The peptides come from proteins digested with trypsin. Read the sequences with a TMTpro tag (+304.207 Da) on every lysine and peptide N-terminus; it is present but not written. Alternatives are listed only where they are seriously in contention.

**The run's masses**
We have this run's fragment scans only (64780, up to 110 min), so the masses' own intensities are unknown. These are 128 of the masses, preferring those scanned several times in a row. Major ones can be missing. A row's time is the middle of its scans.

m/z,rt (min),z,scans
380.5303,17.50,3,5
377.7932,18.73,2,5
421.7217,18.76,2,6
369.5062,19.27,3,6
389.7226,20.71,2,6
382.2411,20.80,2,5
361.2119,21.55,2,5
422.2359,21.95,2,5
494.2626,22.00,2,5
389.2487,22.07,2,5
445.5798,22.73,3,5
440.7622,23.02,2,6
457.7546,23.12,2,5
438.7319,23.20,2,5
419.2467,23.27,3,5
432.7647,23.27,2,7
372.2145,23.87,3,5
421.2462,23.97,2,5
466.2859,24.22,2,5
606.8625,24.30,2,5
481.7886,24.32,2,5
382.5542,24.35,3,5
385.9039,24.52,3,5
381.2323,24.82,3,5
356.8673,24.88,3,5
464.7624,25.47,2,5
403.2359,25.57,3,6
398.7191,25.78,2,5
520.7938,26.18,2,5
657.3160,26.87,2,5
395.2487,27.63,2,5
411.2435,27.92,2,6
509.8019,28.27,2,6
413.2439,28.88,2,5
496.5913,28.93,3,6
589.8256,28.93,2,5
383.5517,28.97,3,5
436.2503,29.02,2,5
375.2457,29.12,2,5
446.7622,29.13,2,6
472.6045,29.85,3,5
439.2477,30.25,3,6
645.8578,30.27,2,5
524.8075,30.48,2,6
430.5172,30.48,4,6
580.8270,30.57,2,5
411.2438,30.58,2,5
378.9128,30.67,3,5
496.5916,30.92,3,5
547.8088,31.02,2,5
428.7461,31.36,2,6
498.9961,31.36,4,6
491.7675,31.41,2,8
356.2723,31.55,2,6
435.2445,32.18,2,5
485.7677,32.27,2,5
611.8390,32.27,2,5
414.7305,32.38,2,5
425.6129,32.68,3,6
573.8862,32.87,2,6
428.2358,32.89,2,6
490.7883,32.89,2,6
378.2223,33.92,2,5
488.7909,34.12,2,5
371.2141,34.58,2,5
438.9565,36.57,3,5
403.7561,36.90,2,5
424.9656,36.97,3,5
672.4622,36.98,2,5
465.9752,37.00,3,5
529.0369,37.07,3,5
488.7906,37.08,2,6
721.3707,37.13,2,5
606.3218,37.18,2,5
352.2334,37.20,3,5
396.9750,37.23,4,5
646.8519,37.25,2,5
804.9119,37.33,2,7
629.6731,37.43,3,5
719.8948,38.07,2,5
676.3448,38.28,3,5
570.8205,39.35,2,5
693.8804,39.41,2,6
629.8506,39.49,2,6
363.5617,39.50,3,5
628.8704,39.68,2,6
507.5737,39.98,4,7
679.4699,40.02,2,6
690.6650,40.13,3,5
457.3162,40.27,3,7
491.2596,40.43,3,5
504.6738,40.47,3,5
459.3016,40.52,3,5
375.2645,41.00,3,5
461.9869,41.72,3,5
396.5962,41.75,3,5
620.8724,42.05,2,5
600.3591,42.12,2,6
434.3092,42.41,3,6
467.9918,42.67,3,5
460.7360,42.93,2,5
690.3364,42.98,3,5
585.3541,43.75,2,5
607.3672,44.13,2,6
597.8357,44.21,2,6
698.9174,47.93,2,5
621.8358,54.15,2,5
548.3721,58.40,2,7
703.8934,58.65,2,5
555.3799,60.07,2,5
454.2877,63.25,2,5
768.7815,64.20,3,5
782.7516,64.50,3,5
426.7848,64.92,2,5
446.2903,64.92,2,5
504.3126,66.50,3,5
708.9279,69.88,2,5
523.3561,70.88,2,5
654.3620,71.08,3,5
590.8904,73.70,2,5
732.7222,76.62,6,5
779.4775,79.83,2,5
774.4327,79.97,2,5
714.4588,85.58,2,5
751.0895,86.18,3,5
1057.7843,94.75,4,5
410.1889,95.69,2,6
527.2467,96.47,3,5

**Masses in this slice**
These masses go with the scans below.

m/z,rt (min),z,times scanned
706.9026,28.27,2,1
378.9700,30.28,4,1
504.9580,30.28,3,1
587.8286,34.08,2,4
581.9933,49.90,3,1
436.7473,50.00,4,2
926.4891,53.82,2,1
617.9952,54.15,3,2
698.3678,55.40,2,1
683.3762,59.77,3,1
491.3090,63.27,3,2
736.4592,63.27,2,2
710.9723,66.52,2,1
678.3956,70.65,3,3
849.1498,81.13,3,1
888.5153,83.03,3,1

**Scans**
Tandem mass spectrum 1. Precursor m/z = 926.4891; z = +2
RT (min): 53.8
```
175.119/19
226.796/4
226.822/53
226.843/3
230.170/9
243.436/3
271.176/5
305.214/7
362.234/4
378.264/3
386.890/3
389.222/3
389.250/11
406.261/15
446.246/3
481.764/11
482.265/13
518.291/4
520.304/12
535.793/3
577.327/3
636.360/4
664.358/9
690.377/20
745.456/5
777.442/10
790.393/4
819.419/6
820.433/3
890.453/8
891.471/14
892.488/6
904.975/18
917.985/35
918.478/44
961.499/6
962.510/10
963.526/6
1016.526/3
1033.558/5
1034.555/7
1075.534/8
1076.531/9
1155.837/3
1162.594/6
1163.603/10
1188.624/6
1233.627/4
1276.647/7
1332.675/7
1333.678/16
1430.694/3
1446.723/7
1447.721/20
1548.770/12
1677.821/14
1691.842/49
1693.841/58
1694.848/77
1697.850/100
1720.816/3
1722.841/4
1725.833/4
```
Possible peptides: {"TNGSLNAAEATETLR": "99%"}
Peaks accounted for: y1 at 175.12 | y3 at 389.25 | y4 at 518.29 | y6 at 690.38 | y7 at 819.42 | y8 at 890.45 | y9 at 961.50 | y10 at 1075.53 | y11 at 1188.62 | y13 at 1332.68 | y14 at 1446.72 | b1 at 406.26 | b2 at 520.30 | b3 at 577.33 | b4 at 664.36 | b5 at 777.44 | b7 at 962.51 | b8 at 1033.56 | b9 at 1162.59 | b10 at 1233.63 | y2-NH3 at 271.18 | b8-NH3 at 1016.53 | a1 at 378.26 | a4 at 636.36 | precursor-NH3^2+ at 917.99 | cleaved tag at 305.21 | y10 13C at 1076.53

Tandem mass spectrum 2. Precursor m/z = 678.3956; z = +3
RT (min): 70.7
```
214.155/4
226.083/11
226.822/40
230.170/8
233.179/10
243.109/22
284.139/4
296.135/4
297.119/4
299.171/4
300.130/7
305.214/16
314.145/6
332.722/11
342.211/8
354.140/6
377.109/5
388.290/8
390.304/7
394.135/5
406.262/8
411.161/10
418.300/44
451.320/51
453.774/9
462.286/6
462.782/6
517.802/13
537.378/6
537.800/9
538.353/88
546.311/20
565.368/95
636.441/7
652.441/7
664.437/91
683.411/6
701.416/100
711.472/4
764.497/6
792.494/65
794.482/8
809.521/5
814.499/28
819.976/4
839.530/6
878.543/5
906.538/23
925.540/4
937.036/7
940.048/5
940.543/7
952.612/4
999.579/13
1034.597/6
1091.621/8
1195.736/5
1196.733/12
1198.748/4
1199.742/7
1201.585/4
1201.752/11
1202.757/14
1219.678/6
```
Possible peptides: {"LFVQNQGQIYSK": "99%"}
Peaks accounted for: y1 at 451.32 | y2 at 538.35 | y3 at 701.42 | y4 at 814.50 | y6 at 999.58 | b1 at 418.30 | b2 at 565.37 | b3 at 664.44 | b4 at 792.49 | b5 at 906.54 | b6 at 1034.60 | b7 at 1091.62 | b8 at 1219.68 | y3-H2O at 683.41 | y5-NH3 at 925.54 | y5-H2O^2+ at 462.78 | a1 at 390.30 | a2 at 537.38 | a3 at 636.44 | a4 at 764.50 | a5 at 878.54 | QN internal at 243.11 | GQI internal at 299.17 | NQG internal at 300.13 | QGQ internal at 314.15 | cleaved tag at 305.21

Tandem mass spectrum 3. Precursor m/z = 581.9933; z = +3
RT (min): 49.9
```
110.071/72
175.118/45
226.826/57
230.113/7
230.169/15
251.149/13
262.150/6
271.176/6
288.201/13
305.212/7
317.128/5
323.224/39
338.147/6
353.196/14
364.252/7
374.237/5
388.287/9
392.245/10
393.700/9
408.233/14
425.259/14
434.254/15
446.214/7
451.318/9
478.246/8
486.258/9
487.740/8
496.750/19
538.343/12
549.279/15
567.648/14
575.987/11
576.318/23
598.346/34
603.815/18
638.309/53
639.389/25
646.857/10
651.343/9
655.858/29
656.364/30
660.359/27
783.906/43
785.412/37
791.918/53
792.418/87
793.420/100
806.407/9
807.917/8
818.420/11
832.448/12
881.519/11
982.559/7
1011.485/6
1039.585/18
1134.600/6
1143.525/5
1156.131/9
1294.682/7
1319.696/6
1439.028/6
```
Possible peptides: {"EDRGTEITLHLR": "99%"}
Peaks accounted for: y1 at 175.12 | y2 at 288.20 | y3 at 425.26 | y4 at 538.34 | y5 at 639.39 | y7 at 881.52 | y8 at 982.56 | y9 at 1039.59 | y10^2+ at 598.35 | y11^2+ at 655.86 | b1 at 434.25 | b2 at 549.28 | b3^2+ at 353.20 | b6^2+ at 496.75 | b8^2+ at 603.82 | b9 at 1319.70 | b9^2+ at 660.36 | y2-NH3 at 271.18 | y3-NH3 at 408.23 | y11-H2O^2+ at 646.86 | b6-H2O^2+ at 487.74 | b9-H2O^2+ at 651.34 | precursor-H2O^3+ at 575.99 | precursor-NH3^3+ at 576.32 | imm. H at 110.07 | cleaved tag at 305.21 | y11^2+ 13C at 656.36

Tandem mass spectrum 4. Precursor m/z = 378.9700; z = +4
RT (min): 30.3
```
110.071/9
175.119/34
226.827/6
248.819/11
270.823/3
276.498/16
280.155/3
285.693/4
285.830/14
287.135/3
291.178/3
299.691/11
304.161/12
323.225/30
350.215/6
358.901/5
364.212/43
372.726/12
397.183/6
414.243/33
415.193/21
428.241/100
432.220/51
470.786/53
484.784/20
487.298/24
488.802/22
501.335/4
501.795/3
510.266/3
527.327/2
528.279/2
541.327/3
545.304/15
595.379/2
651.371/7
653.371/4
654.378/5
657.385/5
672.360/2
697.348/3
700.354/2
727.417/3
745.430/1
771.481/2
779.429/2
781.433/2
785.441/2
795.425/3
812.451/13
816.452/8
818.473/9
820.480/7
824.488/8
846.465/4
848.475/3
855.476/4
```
Possible peptides: {"RHEQLLQER": "99%"}
Peaks accounted for: y1 at 175.12 | y2 at 304.16 | y3 at 432.22 | y4 at 545.30 | b2^2+ at 299.69 | b3 at 727.42 | b3^2+ at 364.21 | b4 at 855.48 | b4^2+ at 428.24 | b4^3+ at 285.83 | b5^2+ at 484.78 | b6^2+ at 541.33 | y2-NH3 at 287.14 | y3-NH3 at 415.19 | y4-NH3 at 528.28 | b2-NH3^2+ at 291.18 | imm. H at 110.07

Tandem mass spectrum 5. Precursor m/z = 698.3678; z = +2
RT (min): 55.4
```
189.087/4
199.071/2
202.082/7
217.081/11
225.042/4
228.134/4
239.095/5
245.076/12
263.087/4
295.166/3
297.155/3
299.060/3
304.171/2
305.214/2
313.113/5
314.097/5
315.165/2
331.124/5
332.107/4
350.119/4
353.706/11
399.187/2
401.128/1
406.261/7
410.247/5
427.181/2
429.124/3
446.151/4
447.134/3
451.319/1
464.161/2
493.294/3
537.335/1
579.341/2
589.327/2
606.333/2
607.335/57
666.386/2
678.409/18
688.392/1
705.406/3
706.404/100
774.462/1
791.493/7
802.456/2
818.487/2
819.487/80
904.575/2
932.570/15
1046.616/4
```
Possible peptides: {"TSNVLINSED": "99%"}
Peaks accounted for: y2 at 263.09 | y3 at 350.12 | y4 at 464.16 | b1 at 406.26 | b2 at 493.29 | b3 at 607.34 | b4 at 706.40 | b5 at 819.49 | b6 at 932.57 | b7 at 1046.62 | y2-H2O at 245.08 | y3-H2O at 332.11 | y4-H2O at 446.15 | y4-NH3 at 447.13 | b3-H2O at 589.33 | b4-H2O at 688.39 | b5-NH3 at 802.46 | a3 at 579.34 | a4 at 678.41 | a5 at 791.49 | a6 at 904.58 | SE-CO internal at 189.09 | SE-H2O internal at 199.07 | SN internal at 202.08 | SE internal at 217.08 | IN internal at 228.13 | INS-H2O internal at 297.16 | NSE-H2O internal at 313.11 | INS internal at 315.17 | NSE internal at 331.12 | cleaved tag at 305.21

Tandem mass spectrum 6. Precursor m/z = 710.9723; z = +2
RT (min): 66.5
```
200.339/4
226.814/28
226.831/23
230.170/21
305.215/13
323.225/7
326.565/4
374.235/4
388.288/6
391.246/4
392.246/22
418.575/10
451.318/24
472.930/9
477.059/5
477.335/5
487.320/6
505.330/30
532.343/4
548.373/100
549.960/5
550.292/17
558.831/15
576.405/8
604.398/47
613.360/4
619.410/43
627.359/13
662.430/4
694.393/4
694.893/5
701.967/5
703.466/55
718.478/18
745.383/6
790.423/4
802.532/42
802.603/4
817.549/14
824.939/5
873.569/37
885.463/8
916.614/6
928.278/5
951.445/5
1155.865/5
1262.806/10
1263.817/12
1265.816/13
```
Possible peptides: {"SLVVVAPK": "99%"}
Peaks accounted for: y1 at 451.32 | y2 at 548.37 | y3 at 619.41 | y4 at 718.48 | y5 at 817.55 | y6 at 916.61 | b1 at 392.25 | b2 at 505.33 | b3 at 604.40 | b4 at 703.47 | b5 at 802.53 | b6 at 873.57 | b2-H2O at 487.32 | a2 at 477.34 | a3 at 576.41 | precursor-H2O^2+ at 701.97 | cleaved tag at 305.22

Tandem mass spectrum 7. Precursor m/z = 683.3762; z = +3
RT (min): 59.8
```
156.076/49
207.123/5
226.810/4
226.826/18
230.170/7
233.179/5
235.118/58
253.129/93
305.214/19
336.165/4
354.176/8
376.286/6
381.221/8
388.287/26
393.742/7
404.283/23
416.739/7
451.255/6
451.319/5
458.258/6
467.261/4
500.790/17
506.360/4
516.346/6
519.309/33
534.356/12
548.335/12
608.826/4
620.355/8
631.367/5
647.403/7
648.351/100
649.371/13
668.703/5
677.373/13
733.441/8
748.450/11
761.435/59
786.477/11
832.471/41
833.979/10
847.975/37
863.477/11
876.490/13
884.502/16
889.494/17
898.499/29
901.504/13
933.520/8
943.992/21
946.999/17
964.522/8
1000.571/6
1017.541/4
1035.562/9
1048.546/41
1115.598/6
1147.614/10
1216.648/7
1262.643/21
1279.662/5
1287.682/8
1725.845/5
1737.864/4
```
Possible peptides: {"VDEIATDVDKTPH": "99%"}
Peaks accounted for: y1 at 156.08 | y2 at 253.13 | y3 at 354.18 | y4 at 786.48 | y4^2+ at 393.74 | y5 at 901.50 | y5^2+ at 451.26 | y6 at 1000.57 | y6^2+ at 500.79 | y7 at 1115.60 | y8 at 1216.65 | y8^2+ at 608.83 | y9 at 1287.68 | b1 at 404.28 | b2 at 519.31 | b3 at 648.35 | b4 at 761.44 | b5 at 832.47 | b6 at 933.52 | b7 at 1048.55 | b8 at 1147.61 | b9 at 1262.64 | b10^2+ at 847.98 | b11^2+ at 898.50 | y2-H2O at 235.12 | y3-H2O at 336.17 | b11-H2O^2+ at 889.49 | a1 at 376.29 | a3 at 620.36 | a4 at 733.44 | precursor-H2O^3+ at 677.37 | KT-CO internal at 506.36 | KT-H2O internal at 516.35 | KT internal at 534.36 | DK internal at 548.34 | VDK internal at 647.40 | VDKT internal at 748.45 | cleaved tag at 305.21

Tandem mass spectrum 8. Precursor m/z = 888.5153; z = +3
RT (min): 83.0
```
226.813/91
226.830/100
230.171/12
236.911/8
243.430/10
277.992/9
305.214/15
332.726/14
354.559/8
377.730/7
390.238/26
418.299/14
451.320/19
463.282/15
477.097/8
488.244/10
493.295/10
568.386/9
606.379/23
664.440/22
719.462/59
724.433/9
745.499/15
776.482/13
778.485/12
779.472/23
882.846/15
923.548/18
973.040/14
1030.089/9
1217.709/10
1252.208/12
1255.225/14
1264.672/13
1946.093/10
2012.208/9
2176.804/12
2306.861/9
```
Possible peptides: {"STILPETIGLTFAVHN[Deamidated]GRK": "85%"}
Peaks accounted for: y1 at 451.32 | y3 at 664.44 | y3^2+ at 332.73 | y4 at 779.47 | y4^2+ at 390.24 | y15^2+ at 973.04 | b2 at 493.30 | b3 at 606.38 | b4 at 719.46 | precursor-NH3^3+ at 882.85 | cleaved tag at 305.21

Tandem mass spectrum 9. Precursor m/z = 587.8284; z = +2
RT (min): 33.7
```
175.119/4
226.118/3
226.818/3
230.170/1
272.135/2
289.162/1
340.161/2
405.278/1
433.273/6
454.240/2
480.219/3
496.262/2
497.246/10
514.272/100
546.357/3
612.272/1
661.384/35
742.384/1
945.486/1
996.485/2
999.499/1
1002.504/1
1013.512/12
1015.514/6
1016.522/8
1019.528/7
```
Possible peptides: {"QLDPQNR": "99%"}
Peaks accounted for: y1 at 175.12 | y2 at 289.16 | y4 at 514.27 | y6 at 742.38 | b1 at 433.27 | b2 at 546.36 | b3 at 661.38 | y2-NH3 at 272.14 | y4-H2O at 496.26 | y4-NH3 at 497.25 | y5-NH3 at 612.27 | a1 at 405.28 | PQ internal at 226.12 | PQN internal at 340.16

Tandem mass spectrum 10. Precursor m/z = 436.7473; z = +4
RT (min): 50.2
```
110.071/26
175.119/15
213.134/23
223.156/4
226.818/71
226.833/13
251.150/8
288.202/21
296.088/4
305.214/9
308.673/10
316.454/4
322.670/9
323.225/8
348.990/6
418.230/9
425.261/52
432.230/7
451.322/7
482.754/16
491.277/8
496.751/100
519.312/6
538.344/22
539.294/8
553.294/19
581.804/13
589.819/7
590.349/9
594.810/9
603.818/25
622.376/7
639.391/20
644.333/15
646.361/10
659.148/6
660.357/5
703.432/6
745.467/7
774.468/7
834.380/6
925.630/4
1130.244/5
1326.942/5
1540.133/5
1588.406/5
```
The same neutral mass as scan 3, at another charge and at about the same time. Recurring here: that scan's b6^2+, b8^2+, b9^2+, y1, y2, y3, y4 and y5.
Possible peptides: {"EDRGTEITLHLR": "99%"}
Peaks accounted for: y1 at 175.12 | y2 at 288.20 | y3 at 425.26 | y3^2+ at 213.13 | y4 at 538.34 | y5 at 639.39 | b5^2+ at 432.23 | b6^2+ at 496.75 | b7^2+ at 553.29 | b8^2+ at 603.82 | b9^2+ at 660.36 | b8-H2O^2+ at 594.81 | LH-CO internal at 223.16 | LH internal at 251.15 | imm. H at 110.07 | cleaved tag at 305.21

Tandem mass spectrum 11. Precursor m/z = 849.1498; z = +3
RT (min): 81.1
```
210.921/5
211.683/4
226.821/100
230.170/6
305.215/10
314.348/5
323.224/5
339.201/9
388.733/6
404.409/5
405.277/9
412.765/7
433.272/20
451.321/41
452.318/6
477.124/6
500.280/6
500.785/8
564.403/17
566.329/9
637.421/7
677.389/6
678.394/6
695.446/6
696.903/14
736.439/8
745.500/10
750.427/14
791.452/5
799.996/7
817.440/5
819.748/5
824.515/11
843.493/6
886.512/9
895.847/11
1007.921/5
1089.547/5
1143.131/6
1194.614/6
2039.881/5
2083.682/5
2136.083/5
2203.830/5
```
Possible peptides: not identified

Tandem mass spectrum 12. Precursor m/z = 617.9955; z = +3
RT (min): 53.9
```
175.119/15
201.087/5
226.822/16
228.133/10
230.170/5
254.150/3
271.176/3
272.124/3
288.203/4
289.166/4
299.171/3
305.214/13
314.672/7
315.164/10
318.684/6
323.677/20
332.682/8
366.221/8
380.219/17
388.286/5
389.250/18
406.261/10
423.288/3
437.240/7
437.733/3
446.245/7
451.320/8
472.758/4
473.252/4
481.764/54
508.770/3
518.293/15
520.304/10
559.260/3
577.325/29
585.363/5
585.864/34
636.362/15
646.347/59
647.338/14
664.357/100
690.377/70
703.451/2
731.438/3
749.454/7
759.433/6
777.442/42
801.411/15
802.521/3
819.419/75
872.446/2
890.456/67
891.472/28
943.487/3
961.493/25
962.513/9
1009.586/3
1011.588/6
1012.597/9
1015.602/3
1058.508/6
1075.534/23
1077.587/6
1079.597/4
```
Same neutral mass as scan 1, in a different charge state and at about the same time. Shared peaks include scan 1's y1, y3, y4, y6, y7, y8, y9 and y10.
Possible peptides: {"TNGSLNAAEATETLR": "99%"}
Peaks accounted for: y1 at 175.12 | y2 at 288.20 | y3 at 389.25 | y4 at 518.29 | y6 at 690.38 | y7 at 819.42 | y8 at 890.46 | y9 at 961.49 | y10 at 1075.53 | b1 at 406.26 | b2 at 520.30 | b3 at 577.33 | b4 at 664.36 | b5 at 777.44 | b7 at 962.51 | y2-NH3 at 271.18 | y7-H2O at 801.41 | y8-H2O at 872.45 | y9-H2O at 943.49 | y10-NH3 at 1058.51 | b4-H2O at 646.35 | b5-H2O at 759.43 | a4 at 636.36 | AE internal at 201.09 | LN internal at 228.13 | AAE internal at 272.12 | LNA internal at 299.17 | SLN internal at 315.16 | cleaved tag at 305.21

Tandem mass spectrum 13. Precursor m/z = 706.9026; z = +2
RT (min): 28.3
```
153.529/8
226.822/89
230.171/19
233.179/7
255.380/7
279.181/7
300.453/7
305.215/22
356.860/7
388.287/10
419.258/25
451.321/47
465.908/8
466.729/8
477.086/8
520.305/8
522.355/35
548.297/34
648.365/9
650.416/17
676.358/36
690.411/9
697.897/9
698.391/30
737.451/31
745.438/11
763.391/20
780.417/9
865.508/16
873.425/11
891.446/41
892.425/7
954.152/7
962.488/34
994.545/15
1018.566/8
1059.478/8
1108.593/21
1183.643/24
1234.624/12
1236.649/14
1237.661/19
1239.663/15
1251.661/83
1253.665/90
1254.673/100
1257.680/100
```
Possible peptides: {"NEQSQAK": "99%"}
Peaks accounted for: y1 at 451.32 | y2 at 522.36 | y3 at 650.42 | y4 at 737.45 | y5 at 865.51 | y6 at 994.55 | b1 at 419.26 | b2 at 548.30 | b3 at 676.36 | b4 at 763.39 | b5 at 891.45 | b6 at 962.49 | a2 at 520.31 | a3 at 648.37 | precursor-H2O^2+ at 697.90 | precursor-NH3^2+ at 698.39 | cleaved tag at 305.22

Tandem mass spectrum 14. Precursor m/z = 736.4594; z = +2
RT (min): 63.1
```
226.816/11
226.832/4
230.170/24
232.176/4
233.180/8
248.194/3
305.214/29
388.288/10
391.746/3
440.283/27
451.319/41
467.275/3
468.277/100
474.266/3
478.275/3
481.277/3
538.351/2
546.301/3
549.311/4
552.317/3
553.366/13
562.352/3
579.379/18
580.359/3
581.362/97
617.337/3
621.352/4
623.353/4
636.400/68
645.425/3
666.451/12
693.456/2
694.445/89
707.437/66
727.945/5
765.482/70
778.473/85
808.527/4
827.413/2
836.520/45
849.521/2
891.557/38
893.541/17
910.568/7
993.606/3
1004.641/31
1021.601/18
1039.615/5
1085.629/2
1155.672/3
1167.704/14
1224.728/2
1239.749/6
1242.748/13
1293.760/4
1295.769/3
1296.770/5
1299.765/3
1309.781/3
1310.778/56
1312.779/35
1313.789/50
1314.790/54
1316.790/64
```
Possible peptides: {"YLIAAGQK": "99%"}
Peaks accounted for: y1 at 451.32 | y2 at 579.38 | y3 at 636.40 | y4 at 707.44 | y5 at 778.47 | y6 at 891.56 | y7 at 1004.64 | b1 at 468.28 | b2 at 581.36 | b3 at 694.45 | b4 at 765.48 | b5 at 836.52 | b6 at 893.54 | b7 at 1021.60 | y2-NH3 at 562.35 | a1 at 440.28 | a2 at 553.37 | a3 at 666.45 | a5 at 808.53 | a7 at 993.61 | precursor-NH3^2+ at 727.95 | cleaved tag at 305.21

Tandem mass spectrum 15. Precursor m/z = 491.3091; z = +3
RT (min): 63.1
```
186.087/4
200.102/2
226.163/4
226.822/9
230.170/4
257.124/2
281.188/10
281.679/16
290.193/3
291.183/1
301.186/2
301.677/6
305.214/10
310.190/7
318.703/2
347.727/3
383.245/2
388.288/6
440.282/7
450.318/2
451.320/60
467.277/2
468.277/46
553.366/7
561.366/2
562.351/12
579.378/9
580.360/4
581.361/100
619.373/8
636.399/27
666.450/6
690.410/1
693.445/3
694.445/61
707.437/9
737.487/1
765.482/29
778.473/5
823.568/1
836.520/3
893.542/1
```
The same neutral mass as scan 14, at another charge and at about the same time. Shared peaks include that scan's b4, b5, b6, y1, y2, y3, y4 and y5.
Possible peptides: {"YLIAAGQK": "99%"}
Peaks accounted for: y1 at 451.32 | y1^2+ at 226.16 | y2 at 579.38 | y2^2+ at 290.19 | y3 at 636.40 | y3^2+ at 318.70 | y4 at 707.44 | y5 at 778.47 | b1 at 468.28 | b2 at 581.36 | b3 at 694.45 | b4 at 765.48 | b5 at 836.52 | b6 at 893.54 | y2-H2O at 561.37 | y2-NH3 at 562.35 | y2-NH3^2+ at 281.68 | y3-NH3 at 619.37 | y3-NH3^2+ at 310.19 | y4-NH3 at 690.41 | a1 at 440.28 | a2 at 553.37 | a3 at 666.45 | a4 at 737.49 | GQ internal at 186.09 | AAG internal at 200.10 | AGQ internal at 257.12 | cleaved tag at 305.21

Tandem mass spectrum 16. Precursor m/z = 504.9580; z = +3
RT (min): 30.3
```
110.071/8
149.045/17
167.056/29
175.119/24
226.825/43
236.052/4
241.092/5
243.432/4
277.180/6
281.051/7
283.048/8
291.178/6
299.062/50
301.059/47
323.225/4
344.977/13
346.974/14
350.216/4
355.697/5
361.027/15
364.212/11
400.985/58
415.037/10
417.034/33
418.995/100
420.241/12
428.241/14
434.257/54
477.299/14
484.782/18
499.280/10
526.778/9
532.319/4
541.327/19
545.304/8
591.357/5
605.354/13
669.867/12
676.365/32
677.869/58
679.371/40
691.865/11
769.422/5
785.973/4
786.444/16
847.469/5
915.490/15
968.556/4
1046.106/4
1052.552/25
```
The same neutral mass as scan 4, at another charge and at about the same time. Recurring here: that scan's b3^2+, b4^2+, b5^2+, b6^2+, y1 and y4.
Possible peptides: {"RHEQLLQER": "99%"}
Peaks accounted for: y1 at 175.12 | y4 at 545.30 | y6 at 786.44 | y7 at 915.49 | y8 at 1052.55 | y8^2+ at 526.78 | b3^2+ at 364.21 | b4^2+ at 428.24 | b5 at 968.56 | b5^2+ at 484.78 | b6^2+ at 541.33 | b7^2+ at 605.35 | y6-NH3 at 769.42 | b2-NH3^2+ at 291.18 | b3-NH3^2+ at 355.70 | b6-H2O^2+ at 532.32 | precursor-NH3^3+ at 499.28 | imm. H at 110.07

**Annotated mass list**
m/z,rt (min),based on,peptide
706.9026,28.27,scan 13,NEQSQAK
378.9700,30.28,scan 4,RHEQLLQER
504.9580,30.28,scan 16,RHEQLLQER
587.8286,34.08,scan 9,QLDPQNR
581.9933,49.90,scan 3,EDRGTEITLHLR
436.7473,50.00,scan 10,EDRGTEITLHLR
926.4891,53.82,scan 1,TNGSLNAAEATETLR
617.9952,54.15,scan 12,TNGSLNAAEATETLR
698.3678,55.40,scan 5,TSNVLINSED
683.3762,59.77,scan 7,VDEIATDVDKTPH
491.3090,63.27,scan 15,YLIAAGQK
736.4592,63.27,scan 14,YLIAAGQK
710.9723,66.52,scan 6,SLVVVAPK
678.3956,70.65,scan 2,LFVQNQGQIYSK
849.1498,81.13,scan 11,unknown
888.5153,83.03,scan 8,STILPETIGLTFAVHN[Deamidated]GRK